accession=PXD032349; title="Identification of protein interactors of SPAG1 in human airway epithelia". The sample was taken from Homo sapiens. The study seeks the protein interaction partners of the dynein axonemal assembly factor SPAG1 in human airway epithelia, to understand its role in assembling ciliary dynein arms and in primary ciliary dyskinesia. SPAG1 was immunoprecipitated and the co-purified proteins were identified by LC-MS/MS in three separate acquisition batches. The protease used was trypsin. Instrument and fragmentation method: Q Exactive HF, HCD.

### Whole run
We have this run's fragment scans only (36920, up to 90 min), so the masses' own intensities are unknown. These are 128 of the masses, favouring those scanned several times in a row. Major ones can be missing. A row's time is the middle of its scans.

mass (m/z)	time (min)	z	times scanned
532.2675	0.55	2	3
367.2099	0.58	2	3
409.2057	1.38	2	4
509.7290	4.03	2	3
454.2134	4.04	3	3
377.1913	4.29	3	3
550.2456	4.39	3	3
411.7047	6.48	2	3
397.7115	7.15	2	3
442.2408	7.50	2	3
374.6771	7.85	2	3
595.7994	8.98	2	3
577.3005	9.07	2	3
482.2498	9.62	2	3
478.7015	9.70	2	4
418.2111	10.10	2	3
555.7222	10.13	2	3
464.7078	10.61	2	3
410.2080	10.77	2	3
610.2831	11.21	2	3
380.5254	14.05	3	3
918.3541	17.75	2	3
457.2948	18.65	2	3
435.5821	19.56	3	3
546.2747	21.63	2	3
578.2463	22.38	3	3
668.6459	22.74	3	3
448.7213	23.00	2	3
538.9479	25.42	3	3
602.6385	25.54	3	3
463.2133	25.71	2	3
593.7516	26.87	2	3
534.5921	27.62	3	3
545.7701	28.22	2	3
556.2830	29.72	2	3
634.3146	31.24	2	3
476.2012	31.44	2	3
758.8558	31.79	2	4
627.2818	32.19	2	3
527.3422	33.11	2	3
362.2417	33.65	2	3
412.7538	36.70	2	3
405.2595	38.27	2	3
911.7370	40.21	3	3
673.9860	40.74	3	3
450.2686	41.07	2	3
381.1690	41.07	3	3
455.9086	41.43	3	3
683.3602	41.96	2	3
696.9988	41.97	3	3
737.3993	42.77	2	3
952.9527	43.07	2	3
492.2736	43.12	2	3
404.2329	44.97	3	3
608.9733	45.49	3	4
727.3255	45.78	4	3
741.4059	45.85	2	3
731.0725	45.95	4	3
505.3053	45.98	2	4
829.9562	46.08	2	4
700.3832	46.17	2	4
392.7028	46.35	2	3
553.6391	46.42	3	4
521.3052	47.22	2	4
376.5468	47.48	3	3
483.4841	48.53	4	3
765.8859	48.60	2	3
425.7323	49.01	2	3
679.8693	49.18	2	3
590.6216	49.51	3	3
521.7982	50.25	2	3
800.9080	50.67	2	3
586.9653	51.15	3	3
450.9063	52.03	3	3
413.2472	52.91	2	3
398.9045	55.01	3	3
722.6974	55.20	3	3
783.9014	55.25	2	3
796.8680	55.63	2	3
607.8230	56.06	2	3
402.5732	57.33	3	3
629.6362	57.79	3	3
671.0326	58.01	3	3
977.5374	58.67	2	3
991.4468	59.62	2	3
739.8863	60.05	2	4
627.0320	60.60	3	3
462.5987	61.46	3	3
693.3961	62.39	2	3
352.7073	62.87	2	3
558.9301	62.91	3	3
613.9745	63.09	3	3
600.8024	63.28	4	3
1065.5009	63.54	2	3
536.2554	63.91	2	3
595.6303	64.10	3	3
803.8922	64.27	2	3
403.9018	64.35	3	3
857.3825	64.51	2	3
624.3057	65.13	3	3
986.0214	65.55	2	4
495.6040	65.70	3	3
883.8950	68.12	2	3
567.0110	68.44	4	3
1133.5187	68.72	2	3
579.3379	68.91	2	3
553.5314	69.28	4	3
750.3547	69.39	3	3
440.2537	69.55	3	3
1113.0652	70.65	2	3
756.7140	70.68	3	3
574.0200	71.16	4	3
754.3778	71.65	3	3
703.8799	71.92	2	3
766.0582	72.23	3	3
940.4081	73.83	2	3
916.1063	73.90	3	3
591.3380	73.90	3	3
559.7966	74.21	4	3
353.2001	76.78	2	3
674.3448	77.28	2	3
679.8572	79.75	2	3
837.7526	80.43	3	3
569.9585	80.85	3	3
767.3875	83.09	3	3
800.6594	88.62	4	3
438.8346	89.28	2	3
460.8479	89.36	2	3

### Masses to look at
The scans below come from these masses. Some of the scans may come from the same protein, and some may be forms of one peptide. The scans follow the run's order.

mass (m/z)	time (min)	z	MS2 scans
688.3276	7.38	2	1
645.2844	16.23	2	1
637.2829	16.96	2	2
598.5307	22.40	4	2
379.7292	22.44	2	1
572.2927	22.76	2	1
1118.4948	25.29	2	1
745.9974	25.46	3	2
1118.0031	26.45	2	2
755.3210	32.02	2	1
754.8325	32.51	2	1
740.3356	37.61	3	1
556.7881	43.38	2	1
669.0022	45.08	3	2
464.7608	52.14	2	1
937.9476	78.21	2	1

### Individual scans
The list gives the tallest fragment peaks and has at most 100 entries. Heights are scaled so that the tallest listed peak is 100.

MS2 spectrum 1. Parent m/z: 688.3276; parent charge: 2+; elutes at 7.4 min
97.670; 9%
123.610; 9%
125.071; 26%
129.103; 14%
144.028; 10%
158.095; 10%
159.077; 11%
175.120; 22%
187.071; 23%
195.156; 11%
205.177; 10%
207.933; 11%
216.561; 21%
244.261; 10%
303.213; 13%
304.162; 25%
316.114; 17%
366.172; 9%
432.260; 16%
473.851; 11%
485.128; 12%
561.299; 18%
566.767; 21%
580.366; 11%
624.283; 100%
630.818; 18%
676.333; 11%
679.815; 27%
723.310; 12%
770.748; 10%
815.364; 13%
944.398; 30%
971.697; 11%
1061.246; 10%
Putative IDs: {"DAEVERDEERK": "99%"}
From: Myosin-14 (MYH14, Q7Z406)
What each peak is: y1-H2O at 129.103, a2 at 159.077, b2 at 187.071, y2 at 303.213, b3 at 316.114, y3 at 432.260, y4 at 561.299, y10²⁺ at 630.818, y5 at 676.333, prec-NH3²⁺ at 679.815, b7 at 815.364, b8 at 944.398

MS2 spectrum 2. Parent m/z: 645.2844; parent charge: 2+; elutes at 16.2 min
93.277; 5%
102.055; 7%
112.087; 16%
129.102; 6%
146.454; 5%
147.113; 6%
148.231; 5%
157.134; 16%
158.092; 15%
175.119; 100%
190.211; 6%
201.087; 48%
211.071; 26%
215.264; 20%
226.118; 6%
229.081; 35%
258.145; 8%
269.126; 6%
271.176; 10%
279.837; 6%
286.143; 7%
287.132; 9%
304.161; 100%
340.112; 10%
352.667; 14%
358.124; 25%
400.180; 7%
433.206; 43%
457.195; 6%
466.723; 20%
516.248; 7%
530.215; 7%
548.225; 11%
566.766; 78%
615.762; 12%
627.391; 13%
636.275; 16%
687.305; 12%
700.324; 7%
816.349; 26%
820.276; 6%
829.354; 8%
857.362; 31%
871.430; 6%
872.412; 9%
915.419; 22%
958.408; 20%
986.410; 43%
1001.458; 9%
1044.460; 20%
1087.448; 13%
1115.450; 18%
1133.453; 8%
Putative IDs: {"(+42.01)-DAEVERDEER": "85%", "another sequence or form": "15%"}
From: Myosin-14 (MYH14, Q7Z406)
What each peak is: immonium E at 102.055, immonium R-NH3 at 112.087, y1-NH3 at 158.092, y1 at 175.119, a2 at 201.087, b2-H2O at 211.071, b2 at 229.081, y2-NH3 at 287.132, y2 at 304.161, b3-H2O at 340.112, y5²⁺ at 352.667, b3 at 358.124, y3 at 433.206, b4 at 457.195, y7²⁺ at 466.723, y4-H2O at 530.215, y4 at 548.225, y9²⁺ at 566.766, prec-H2O²⁺ at 636.275, y5-NH3 at 687.305, y6-NH3 at 816.349, b7 at 857.362, y7-NH3 at 915.419, a8 at 958.408, b8 at 986.410, y8-NH3 at 1044.460, a9 at 1087.448, b9 at 1115.450

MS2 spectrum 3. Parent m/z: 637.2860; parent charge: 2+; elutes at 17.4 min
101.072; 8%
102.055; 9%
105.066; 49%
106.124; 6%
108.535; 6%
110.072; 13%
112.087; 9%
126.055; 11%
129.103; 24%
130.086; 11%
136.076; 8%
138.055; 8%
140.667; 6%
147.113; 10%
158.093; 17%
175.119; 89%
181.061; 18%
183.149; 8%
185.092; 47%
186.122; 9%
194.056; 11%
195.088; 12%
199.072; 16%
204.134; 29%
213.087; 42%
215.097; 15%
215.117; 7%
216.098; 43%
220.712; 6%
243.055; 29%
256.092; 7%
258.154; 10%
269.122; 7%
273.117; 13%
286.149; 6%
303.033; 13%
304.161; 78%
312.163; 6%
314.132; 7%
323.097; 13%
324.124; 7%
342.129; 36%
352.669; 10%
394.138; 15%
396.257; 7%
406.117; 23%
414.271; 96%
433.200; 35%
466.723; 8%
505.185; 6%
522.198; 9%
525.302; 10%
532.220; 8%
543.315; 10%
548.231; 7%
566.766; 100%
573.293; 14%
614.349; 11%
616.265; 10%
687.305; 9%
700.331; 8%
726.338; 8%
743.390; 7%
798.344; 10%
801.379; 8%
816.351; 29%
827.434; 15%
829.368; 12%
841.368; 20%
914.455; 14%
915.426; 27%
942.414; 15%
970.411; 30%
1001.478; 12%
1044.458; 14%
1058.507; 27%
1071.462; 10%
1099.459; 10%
Compared with scan 2, the neutral mass is about 16.00 Da lighter. The peaks in common include that scan's y1, y2, y3, y4, y5²⁺, y7²⁺ and y9²⁺. Moved by the same mass: that scan's b2 to 213.087, b3 to 342.129, b7 to 841.368, b8 to 970.411, b9 to 1099.459.
Putative IDs: {"(+26.02)-DAEVERDEER": "85%", "another sequence or form": "15%"}
From: Myosin-14 (MYH14, Q7Z406)
What each peak is: immonium E at 102.055, immonium R-NH3 at 112.087, y1-NH3 at 158.093, y1 at 175.119, a2 at 185.092, b2 at 213.087, y2-H2O at 286.149, y2 at 304.161, a3 at 314.132, b3-H2O at 324.124, b3 at 342.129, y5²⁺ at 352.669, y3 at 433.200, y7²⁺ at 466.723, y4 at 548.231, y9²⁺ at 566.766, y5-NH3 at 687.305, b6 at 726.338, y6-NH3 at 816.351, b7 at 841.368, y7-NH3 at 915.426, a8 at 942.414, b8 at 970.411, y8-NH3 at 1044.458, a9 at 1071.462, b9 at 1099.459

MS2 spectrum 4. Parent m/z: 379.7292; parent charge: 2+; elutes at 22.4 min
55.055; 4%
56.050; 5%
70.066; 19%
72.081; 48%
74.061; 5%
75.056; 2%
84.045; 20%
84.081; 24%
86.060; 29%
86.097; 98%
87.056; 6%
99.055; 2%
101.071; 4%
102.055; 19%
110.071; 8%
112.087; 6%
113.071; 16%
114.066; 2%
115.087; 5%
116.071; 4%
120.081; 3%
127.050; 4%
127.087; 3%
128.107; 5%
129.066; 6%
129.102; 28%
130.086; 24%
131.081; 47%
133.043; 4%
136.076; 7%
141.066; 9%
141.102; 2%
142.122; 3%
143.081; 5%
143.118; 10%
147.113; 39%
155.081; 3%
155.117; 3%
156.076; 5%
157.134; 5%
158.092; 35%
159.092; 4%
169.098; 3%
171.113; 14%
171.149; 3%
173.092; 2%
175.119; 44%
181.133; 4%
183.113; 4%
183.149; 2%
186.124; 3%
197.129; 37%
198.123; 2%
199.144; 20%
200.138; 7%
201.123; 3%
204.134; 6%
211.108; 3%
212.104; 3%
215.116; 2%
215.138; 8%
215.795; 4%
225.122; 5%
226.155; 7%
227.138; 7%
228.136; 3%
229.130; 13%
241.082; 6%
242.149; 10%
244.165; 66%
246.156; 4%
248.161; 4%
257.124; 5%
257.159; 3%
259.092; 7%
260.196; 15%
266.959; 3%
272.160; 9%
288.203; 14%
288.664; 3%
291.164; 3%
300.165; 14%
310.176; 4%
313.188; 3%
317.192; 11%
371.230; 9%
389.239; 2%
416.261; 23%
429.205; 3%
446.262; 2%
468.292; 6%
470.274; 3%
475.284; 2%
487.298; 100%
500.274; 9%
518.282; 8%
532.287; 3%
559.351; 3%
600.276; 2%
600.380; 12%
Putative IDs: {"(+57.02)-TLAVAAR": "85%", "another sequence or form": "15%"}
From: Myosin-14 (MYH14, Q7Z406)
What each peak is: immonium V at 72.081, immonium T at 74.061, immonium L/I at 86.097, immonium R-NH3 at 112.087, int AA-CO at 115.087, a1 at 131.081, int AA at 143.081, int AV-CO at 143.118, y1-NH3 at 158.092, int AV at 171.113, y1 at 175.119, y2-NH3 at 229.130, int AVA at 242.149, a2 at 244.165, y2 at 246.156, b2 at 272.160, y3-NH3 at 300.165, int AVAA at 313.188, y3 at 317.192, y4 at 416.261, y5-NH3 at 470.274, y5 at 487.298, y6 at 600.380

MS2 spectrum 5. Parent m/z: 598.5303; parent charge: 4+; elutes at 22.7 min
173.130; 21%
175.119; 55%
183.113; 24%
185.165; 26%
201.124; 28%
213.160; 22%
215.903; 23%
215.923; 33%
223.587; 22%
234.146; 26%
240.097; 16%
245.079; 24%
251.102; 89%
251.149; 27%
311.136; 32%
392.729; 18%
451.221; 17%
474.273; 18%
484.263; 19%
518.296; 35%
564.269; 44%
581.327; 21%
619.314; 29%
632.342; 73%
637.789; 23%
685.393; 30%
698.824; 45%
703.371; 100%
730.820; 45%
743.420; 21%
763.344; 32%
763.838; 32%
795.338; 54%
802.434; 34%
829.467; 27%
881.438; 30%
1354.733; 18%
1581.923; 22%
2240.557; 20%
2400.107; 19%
Putative IDs: {"RQAQQDRDEM(+15.99)ADEVANGNLSK": "90%"}
From: Myosin-14 (MYH14, Q7Z406)
What each peak is: y2 at 234.146, y8-H2O²⁺ at 392.729, b4 at 484.263, y5 at 518.296, b9²⁺ at 564.269, y6 at 632.342, b10²⁺ at 637.789, y7 at 703.371, b12²⁺ at 730.820, b13²⁺ at 795.338, y8 at 802.434

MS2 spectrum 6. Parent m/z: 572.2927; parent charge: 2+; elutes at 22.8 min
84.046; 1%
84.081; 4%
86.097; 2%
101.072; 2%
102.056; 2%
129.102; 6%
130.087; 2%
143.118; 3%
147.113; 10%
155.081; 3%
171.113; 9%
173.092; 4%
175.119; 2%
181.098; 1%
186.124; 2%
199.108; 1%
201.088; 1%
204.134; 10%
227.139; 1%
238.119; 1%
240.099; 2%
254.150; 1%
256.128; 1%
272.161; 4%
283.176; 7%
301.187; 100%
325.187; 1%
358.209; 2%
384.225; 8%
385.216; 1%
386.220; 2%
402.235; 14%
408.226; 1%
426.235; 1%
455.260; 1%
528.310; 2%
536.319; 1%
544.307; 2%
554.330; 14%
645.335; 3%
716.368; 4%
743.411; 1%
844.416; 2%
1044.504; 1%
Putative IDs: {"VAEQAAND(+57.02)LR": "35%", "EPVETWTPGK": "5%", "another sequence or form": "60%"}
Another sequence also explains some of the peaks.
From: Myosin-14 (MYH14, Q7Z406), if the peptide is right
What each peak is (top candidate): immonium E-H2O at 84.046, immonium L/I at 86.097, immonium Q at 101.072, immonium E at 102.056, a2 at 143.118, b2 at 171.113, y1 at 175.119, a3 at 272.161, y5 at 645.335, y6 at 716.368, y9 at 1044.504

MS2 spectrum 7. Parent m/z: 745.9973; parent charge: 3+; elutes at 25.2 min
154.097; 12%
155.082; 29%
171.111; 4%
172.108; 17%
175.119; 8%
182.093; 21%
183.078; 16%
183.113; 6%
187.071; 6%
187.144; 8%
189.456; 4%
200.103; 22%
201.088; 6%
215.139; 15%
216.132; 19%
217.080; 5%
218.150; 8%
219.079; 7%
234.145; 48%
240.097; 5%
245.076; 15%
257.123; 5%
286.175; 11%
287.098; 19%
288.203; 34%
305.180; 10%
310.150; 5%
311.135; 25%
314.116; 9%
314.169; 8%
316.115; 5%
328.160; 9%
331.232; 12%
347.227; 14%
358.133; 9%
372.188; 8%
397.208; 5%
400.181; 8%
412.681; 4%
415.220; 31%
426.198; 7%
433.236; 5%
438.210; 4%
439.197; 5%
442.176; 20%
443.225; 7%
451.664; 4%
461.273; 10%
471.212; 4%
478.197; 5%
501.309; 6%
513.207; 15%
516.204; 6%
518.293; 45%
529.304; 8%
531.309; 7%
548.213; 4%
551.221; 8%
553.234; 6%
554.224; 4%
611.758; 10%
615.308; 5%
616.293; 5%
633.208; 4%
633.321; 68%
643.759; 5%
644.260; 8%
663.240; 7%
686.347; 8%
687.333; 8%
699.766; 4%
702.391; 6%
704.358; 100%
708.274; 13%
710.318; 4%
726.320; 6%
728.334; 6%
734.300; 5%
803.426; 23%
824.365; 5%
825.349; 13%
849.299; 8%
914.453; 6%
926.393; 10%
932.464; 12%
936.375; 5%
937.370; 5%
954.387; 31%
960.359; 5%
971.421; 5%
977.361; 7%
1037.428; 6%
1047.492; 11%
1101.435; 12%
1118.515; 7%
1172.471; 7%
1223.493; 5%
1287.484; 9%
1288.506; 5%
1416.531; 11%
Putative IDs: {"QAQQDRDEM(+15.99)ADEVAN(+0.98)GNLSK": "98%"}
From: Myosin-14 (MYH14, Q7Z406)
What each peak is: int VA at 171.111, a2 at 172.108, b2-H2O at 182.093, b2-NH3 at 183.078, int AD at 187.071, b2 at 200.103, y2-H2O at 216.132, int DE-CO at 217.080, int M(+15.99)A at 219.079, y2 at 234.145, int DE at 245.076, int QQ at 257.123, int N(+0.98)GN at 287.098, b3-H2O at 310.150, b3-NH3 at 311.135, int ADE at 316.115, b3 at 328.160, y3 at 347.227, int AN(+0.98)GN at 358.133, int GNLS at 372.188, int N(+0.98)GNL at 400.181, b7-H2O²⁺ at 412.681, b4-H2O at 438.210, b4-NH3 at 439.197, y4 at 461.273, int DRDE at 516.204, y5 at 518.293, int RDEM(+15.99) at 548.213, b9-NH3²⁺ at 551.221, b5-H2O at 553.234, b5-NH3 at 554.224, y6-H2O at 615.308, y6-NH3 at 616.293, y6 at 633.321, b11-H2O²⁺ at 643.759, b11-NH3²⁺ at 644.260, y7-H2O at 686.347, y7-NH3 at 687.333, y7 at 704.358, b12-H2O²⁺ at 708.274, b6-NH3 at 710.318, y8 at 803.426, b7-H2O at 824.365, b7-NH3 at 825.349, y9-H2O at 914.453, y9 at 932.464, b17-H2O²⁺ at 936.375, b8-NH3 at 954.387, b8 at 971.421, y10 at 1047.492, b9-NH3 at 1101.435, y11 at 1118.515, b10-NH3 at 1172.471, b11-NH3 at 1287.484, b12-NH3 at 1416.531

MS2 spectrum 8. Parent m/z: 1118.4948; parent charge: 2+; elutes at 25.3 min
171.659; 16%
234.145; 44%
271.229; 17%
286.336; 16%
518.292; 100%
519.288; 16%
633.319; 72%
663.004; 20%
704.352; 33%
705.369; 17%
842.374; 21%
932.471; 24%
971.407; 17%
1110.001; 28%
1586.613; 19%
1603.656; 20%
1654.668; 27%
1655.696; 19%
The same neutral mass as scan 7, in a different charge state and at about the same time. Shared peaks include that scan's b8, y2, y5, y6, y7 and y9.
Putative IDs: {"QAQQDRDEM(+15.99)ADEVAN(+0.98)GNLSK": "90%"}
From: Myosin-14 (MYH14, Q7Z406)
What each peak is: y2 at 234.145, y5 at 518.292, y6 at 633.319, y7 at 704.352, b7 at 842.374, y9 at 932.471, b8 at 971.407, prec-NH3²⁺ at 1110.001, b14-NH3 at 1586.613, b14 at 1603.656

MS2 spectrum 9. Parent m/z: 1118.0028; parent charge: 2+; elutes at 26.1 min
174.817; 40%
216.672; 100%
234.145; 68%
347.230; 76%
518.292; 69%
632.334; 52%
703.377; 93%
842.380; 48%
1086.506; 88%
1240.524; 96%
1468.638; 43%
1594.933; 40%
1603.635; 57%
Compared with scan 7, this peptide measures about 0.98 Da lighter. Shared peaks include that scan's y2, y3 and y5. Moved by the same mass: that scan's y6 to 632.334, y7 to 703.377.
Putative IDs: {"QAQQDRDEM(+15.99)ADEVANGNLSK": "90%"}
From: Myosin-14 (MYH14, Q7Z406)
What each peak is: y2 at 234.145, y3 at 347.230, y5 at 518.292, y6 at 632.334, y7 at 703.377, b7 at 842.380, b11-CH4SO at 1240.524, b13-CH4SO at 1468.638, b14 at 1603.635

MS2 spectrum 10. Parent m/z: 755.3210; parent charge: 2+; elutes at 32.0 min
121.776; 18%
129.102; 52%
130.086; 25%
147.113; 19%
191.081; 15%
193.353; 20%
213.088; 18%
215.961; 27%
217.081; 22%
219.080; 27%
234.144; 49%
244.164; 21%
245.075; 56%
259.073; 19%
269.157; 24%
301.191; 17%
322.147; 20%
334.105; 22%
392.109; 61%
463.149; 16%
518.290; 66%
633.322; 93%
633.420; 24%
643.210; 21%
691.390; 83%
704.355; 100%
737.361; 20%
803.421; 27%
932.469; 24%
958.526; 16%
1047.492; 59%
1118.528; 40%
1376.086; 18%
Compared with scan 7, the neutral mass is about 726.34 Da lighter. Shared peaks include that scan's y2, y5, y6, y7, y8, y9, y10 and y11. Moved by the same mass: scan 7's b8 to 245.075 (b2 here).
Putative IDs: {"DEM(+15.99)ADEVAN(+0.98)GNLSK": "99%"}
From: Myosin-14 (MYH14, Q7Z406)
What each peak is: y1-H2O at 129.102, y1-NH3 at 130.086, y1 at 147.113, a2 at 217.081, int M(+15.99)A at 219.080, y2 at 234.144, b2 at 245.075, int M(+15.99)AD at 334.105, b3 at 392.109, b4 at 463.149, y5 at 518.290, y6 at 633.322, y7 at 704.355, y8 at 803.421, y9 at 932.469, y10 at 1047.492, y11 at 1118.528

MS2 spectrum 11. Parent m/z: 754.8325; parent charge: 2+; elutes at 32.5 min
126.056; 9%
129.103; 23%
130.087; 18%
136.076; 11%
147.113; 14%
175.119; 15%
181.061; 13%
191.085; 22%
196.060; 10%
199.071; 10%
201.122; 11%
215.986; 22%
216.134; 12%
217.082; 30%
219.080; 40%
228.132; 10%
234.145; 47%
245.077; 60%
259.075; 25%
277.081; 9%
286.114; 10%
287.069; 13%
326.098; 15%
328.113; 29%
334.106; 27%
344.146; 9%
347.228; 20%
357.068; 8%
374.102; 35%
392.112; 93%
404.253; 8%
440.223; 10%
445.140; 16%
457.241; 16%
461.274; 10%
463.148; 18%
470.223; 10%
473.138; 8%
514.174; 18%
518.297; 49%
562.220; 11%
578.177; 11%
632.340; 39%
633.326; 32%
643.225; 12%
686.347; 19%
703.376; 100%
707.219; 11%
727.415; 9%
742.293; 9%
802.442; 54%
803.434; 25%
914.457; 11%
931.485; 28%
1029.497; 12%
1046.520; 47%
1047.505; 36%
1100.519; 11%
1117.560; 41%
Compared with scan 10, the neutral mass is about 0.98 Da lighter. The peaks in common include scan 10's b2, b3, b4, y1, y2 and y5. Moved by the same mass: scan 10's y6 to 632.340, y7 to 703.376, y8 to 802.442, y9 to 931.485, y10 to 1046.520.
Putative IDs: {"DEM(+15.99)ADEVANGNLSK": "99%"}
From: Myosin-14 (MYH14, Q7Z406)
What each peak is: y1-H2O at 129.103, y1-NH3 at 130.087, y1 at 147.113, int M(+15.99)A-CO at 191.085, int LS at 201.122, y2-H2O at 216.134, a2 at 217.082, int M(+15.99)A at 219.080, y2 at 234.145, b2 at 245.077, int NGN at 286.114, b3-CH4SO at 328.113, int M(+15.99)AD at 334.106, int DEV at 344.146, y3 at 347.228, b3-H2O at 374.102, b3 at 392.112, b4-H2O at 445.140, y9-H2O²⁺ at 457.241, y4 at 461.274, b4 at 463.148, y5 at 518.297, b5 at 578.177, y6 at 632.340, b6-CH4SO at 643.225, y7-NH3 at 686.347, y7 at 703.376, b6 at 707.219, b7-CH4SO at 742.293, y8 at 802.442, y9-NH3 at 914.457, y9 at 931.485, y10-NH3 at 1029.497, y10 at 1046.520, y11-NH3 at 1100.519, y11 at 1117.560

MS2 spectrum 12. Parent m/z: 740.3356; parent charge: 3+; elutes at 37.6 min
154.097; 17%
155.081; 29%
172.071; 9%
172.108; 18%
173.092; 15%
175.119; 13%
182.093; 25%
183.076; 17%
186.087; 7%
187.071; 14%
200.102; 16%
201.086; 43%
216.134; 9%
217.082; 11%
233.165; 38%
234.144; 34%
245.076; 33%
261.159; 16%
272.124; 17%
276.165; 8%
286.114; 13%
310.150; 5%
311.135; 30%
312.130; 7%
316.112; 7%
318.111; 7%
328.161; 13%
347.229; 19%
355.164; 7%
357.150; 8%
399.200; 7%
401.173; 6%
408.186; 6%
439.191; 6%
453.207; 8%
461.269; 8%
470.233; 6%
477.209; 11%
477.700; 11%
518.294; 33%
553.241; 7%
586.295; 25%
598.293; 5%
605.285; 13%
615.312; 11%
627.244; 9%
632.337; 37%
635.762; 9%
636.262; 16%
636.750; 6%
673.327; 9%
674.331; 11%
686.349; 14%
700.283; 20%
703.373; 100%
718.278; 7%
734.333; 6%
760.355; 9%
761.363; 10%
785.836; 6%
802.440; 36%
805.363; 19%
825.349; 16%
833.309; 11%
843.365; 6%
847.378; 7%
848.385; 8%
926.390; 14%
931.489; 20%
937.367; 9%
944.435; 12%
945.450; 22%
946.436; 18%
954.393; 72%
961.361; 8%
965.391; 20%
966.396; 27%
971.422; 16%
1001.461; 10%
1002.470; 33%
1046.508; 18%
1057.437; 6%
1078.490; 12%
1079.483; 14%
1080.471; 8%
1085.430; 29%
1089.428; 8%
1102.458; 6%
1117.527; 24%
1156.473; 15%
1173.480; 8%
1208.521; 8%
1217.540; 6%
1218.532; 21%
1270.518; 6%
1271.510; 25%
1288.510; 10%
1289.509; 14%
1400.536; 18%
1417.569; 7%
Compared with scan 9, this peptide measures about 16.01 Da lighter. Shared peaks include scan 9's y2, y3, y5, y6 and y7.
Putative IDs: {"QAQQDRDEMADEVANGNLSK": "99%"}
From: Myosin-14 (MYH14, Q7Z406)
What each peak is: int NG at 172.071, a2 at 172.108, b2-H2O at 182.093, b2-NH3 at 183.076, int AN at 186.087, int AD at 187.071, b2 at 200.102, y2-H2O at 216.134, int DE-CO at 217.082, y2 at 234.144, int DE at 245.076, int NGN at 286.114, b3-H2O at 310.150, b3-NH3 at 311.135, int ADE at 316.112, int MAD at 318.111, b3 at 328.161, y3 at 347.229, int ANGN at 357.150, int NGNL at 399.200, b4-NH3 at 439.191, y4 at 461.269, b8-H2O²⁺ at 477.209, b8-NH3²⁺ at 477.700, y5 at 518.294, b5-H2O at 553.241, y6-NH3 at 615.312, y6 at 632.337, b11-H2O²⁺ at 635.762, b11-NH3²⁺ at 636.262, y7-NH3 at 686.349, b12-H2O²⁺ at 700.283, y7 at 703.373, prec-H2O³⁺ at 734.333, b14-NH3²⁺ at 785.836, y8 at 802.440, b7-NH3 at 825.349, y9 at 931.489, y17²⁺ at 946.436, b8-NH3 at 954.393, b8 at 971.422, y18-H2O²⁺ at 1001.461, y10 at 1046.508, b9-NH3 at 1085.430, b9 at 1102.458, b10-NH3 at 1156.473, b10 at 1173.480, b11-H2O at 1270.518, b11-NH3 at 1271.510, b11 at 1288.510, b11 M+1 at 1289.509, b12-NH3 at 1400.536, b12 at 1417.569
Another precursor seems to contribute: AEAELC(+57.02)AEAEETR, charge 2, m/z 739.82; its peaks: y1 at 175.119, b2 at 201.086, b3 at 272.124, y2 at 276.165, y5 at 605.285, y7 at 805.363, y8 at 965.391

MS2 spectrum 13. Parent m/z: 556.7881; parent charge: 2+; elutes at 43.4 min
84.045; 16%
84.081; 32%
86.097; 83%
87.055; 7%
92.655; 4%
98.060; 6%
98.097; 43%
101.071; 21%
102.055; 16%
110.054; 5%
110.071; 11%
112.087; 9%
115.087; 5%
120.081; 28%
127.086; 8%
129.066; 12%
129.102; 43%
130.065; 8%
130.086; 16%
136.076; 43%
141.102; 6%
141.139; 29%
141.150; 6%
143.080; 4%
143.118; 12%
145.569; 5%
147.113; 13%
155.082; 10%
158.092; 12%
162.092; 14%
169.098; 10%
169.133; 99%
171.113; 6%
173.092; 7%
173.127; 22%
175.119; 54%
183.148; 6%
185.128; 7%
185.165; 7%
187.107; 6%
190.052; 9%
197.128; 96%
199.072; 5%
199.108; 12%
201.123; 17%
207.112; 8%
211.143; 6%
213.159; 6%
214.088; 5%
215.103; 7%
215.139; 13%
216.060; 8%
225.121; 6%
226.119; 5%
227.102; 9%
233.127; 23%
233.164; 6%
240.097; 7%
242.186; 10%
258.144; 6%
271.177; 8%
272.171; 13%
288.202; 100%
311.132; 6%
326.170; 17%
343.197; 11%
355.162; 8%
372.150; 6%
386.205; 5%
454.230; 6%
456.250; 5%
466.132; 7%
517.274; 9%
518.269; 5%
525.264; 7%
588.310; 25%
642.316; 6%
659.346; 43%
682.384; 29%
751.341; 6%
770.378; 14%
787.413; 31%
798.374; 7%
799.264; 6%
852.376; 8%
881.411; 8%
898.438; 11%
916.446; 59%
Putative IDs: {"(+26.02)-VAEQAANDLR": "85%", "another sequence or form": "15%"}
From: Myosin-14 (MYH14, Q7Z406)
What each peak is: immonium E-H2O at 84.045, immonium L/I at 86.097, immonium N at 87.055, a1 at 98.097, immonium Q at 101.071, immonium E at 102.055, immonium R-NH3 at 112.087, int AA-CO at 115.087, int AA at 143.080, y1-NH3 at 158.092, a2 at 169.133, y1 at 175.119, b2 at 197.128, y2-NH3 at 271.177, y2 at 288.202, b3 at 326.170, int AAND at 372.150, y3-NH3 at 386.205, b4 at 454.230, y4 at 517.274, b5 at 525.264, y5 at 588.310, y6-NH3 at 642.316, y6 at 659.346, y7-NH3 at 770.378, y7 at 787.413, y8-H2O at 898.438, y8 at 916.446

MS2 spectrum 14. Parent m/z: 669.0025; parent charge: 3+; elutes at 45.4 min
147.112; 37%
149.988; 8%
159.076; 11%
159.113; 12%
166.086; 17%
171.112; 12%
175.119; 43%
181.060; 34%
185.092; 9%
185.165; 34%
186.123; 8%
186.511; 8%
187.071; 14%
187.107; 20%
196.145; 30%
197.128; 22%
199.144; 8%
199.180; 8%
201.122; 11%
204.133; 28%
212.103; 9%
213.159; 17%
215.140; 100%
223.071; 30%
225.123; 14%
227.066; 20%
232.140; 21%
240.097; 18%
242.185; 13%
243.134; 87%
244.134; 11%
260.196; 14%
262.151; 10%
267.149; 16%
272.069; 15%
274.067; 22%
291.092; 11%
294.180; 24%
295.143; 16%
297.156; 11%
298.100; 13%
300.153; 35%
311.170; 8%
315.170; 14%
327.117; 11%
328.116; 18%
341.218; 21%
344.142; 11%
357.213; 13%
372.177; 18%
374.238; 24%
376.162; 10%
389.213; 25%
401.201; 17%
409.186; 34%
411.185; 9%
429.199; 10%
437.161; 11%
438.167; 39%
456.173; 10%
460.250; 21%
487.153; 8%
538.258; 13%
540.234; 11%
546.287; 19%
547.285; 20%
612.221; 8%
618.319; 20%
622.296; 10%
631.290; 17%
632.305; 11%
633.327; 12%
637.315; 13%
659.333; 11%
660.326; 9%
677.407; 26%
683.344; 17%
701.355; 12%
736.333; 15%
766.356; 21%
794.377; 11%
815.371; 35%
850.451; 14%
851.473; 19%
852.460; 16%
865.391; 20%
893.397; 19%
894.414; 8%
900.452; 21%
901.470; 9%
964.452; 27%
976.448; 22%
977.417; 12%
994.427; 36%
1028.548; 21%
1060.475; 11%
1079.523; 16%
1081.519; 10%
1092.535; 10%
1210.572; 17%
Putative IDs: {"LEGELEELKAQM(+15.99)ASAGQGK": "99%"}
From: Myosin-14 (MYH14, Q7Z406)
What each peak is: y1 at 147.112, y2-H2O at 186.123, y2-NH3 at 187.107, y2 at 204.133, a2 at 215.140, b2-H2O at 225.123, b2 at 243.134, b3 at 300.153, y3-NH3 at 315.170, int ELE at 372.177, y4 at 389.213, a4 at 401.201, b4-H2O at 411.185, b4 at 429.199, y5 at 460.250, y11-NH3²⁺ at 538.258, y6 at 547.285, y7 at 618.319, y13-NH3²⁺ at 659.333, y8-CH4SO at 701.355, y9 at 893.397, y10-CH4SO at 900.452, y10 at 964.452, y11-CH4SO at 1028.548, y11 at 1092.535

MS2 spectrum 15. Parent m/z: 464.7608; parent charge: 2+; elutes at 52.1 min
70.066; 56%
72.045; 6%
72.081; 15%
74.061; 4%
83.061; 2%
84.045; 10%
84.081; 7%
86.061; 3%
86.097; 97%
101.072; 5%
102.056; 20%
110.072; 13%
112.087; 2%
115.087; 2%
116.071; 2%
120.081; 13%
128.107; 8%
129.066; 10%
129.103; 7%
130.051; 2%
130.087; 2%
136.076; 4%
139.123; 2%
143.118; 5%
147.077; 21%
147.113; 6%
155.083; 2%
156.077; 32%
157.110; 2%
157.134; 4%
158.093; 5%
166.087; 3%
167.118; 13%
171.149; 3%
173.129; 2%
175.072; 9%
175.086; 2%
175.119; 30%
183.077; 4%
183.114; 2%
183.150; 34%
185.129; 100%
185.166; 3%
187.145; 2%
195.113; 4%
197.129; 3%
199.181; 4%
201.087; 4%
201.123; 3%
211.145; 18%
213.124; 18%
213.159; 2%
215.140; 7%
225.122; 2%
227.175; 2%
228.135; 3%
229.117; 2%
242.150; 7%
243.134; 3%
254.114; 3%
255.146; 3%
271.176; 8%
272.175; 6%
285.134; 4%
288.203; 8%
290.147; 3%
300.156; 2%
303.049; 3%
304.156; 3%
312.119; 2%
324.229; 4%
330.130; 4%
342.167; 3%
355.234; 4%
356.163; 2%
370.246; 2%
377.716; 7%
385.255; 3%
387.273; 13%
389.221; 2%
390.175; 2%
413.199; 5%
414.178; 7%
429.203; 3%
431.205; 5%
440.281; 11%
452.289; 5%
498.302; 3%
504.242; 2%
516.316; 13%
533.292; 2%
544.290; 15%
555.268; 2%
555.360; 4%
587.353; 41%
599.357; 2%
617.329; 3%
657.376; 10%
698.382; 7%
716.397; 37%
Putative IDs: {"(+42.01)-GLEAEVLR": "85%", "another sequence or form": "15%"}
From: Myosin-14 (MYH14, Q7Z406)
What each peak is: a1 at 72.045, immonium V at 72.081, immonium E-H2O at 84.045, immonium L/I at 86.097, immonium E at 102.056, immonium R-NH3 at 112.087, y1-H2O at 157.110, y1-NH3 at 158.093, y1 at 175.119, int EA-H2O at 183.077, a2 at 185.129, int VL-CO at 185.166, b2-H2O at 195.113, int EA at 201.087, int EV-CO at 201.123, b2 at 213.124, int VL at 213.159, int LE-CO at 215.140, int LE-H2O at 225.122, int EV at 229.117, int LE at 243.134, y2-NH3 at 271.176, y2 at 288.203, int AEV at 300.156, int EAE-H2O at 312.119, int EAE at 330.130, b3 at 342.167, y3-NH3 at 370.246, y3 at 387.273, int EAEV at 429.203, y4-H2O at 498.302, y4 at 516.316, y5 at 587.353, y6-H2O at 698.382, y6 at 716.397

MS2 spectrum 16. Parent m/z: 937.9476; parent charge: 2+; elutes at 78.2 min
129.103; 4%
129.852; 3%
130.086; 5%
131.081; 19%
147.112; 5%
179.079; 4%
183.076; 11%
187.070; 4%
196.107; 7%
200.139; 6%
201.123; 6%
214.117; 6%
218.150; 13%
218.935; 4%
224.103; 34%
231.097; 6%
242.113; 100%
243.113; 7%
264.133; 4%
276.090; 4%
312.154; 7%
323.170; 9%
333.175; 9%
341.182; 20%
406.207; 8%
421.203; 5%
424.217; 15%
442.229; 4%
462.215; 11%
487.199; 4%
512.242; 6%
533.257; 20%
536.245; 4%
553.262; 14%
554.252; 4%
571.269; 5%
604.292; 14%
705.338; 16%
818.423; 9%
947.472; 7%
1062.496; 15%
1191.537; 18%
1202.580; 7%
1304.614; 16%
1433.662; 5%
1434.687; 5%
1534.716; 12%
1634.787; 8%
Putative IDs: {"(+42.01)-AQVTELEDELTAAEDAK": "80%", "another sequence or form": "20%"}
From: Myosin-14 (MYH14, Q7Z406), if the peptide is right
What each peak is: y1-H2O at 129.103, y1-NH3 at 130.086, y1 at 147.112, int DA at 187.070, y2-H2O at 200.139, y2-NH3 at 201.123, a2 at 214.117, y2 at 218.150, b2-H2O at 224.103, int TE at 231.097, b2 at 242.113, b3-H2O at 323.170, y3 at 333.175, b3 at 341.182, b4-H2O at 424.217, b4 at 442.229, y4 at 462.215, int ELED at 487.199, y5 at 533.257, b5-H2O at 553.262, b5-NH3 at 554.252, b5 at 571.269, y6 at 604.292, y7 at 705.338, y8 at 818.423, y9 at 947.472, y10 at 1062.496, y11 at 1191.537, y12 at 1304.614, y13 at 1433.662, y14 at 1534.716

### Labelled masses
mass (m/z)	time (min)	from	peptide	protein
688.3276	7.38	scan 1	DAEVERDEERK	MYH14
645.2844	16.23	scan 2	(+42.01)-DAEVERDEER	MYH14
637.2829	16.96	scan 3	(+26.02)-DAEVERDEER	MYH14
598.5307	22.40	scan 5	RQAQQDRDEM(+15.99)ADEVANGNLSK	MYH14
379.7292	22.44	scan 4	(+57.02)-TLAVAAR	MYH14
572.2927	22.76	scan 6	VAEQAAND(+57.02)LR (only a guess)	MYH14, if the peptide is right
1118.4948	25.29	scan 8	QAQQDRDEM(+15.99)ADEVAN(+0.98)GNLSK	MYH14
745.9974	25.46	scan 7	QAQQDRDEM(+15.99)ADEVAN(+0.98)GNLSK	MYH14
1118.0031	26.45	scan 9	QAQQDRDEM(+15.99)ADEVANGNLSK	MYH14
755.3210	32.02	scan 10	DEM(+15.99)ADEVAN(+0.98)GNLSK	MYH14
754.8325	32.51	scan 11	DEM(+15.99)ADEVANGNLSK	MYH14
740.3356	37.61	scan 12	QAQQDRDEMADEVANGNLSK	MYH14
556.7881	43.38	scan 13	(+26.02)-VAEQAANDLR	MYH14
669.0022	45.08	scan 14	LEGELEELKAQM(+15.99)ASAGQGK	MYH14
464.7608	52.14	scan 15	(+42.01)-GLEAEVLR	MYH14
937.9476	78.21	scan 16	(+42.01)-AQVTELEDELTAAEDAK (uncertain)	MYH14, if the peptide is right

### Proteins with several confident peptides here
- Scans 1, 2, 3, 4, 5, 7, 8, 9, 10, 11, 12, 13, 14 and 15: 9 peptides of Myosin-14 (MYH14, Q7Z406). These scans cover residues 1553-1562, 1617-1627, 1630-1636, 1639-1657, 1701-1708 and 1721-1741 of its 1995 residues. Scans 6 and 16 may belong here too.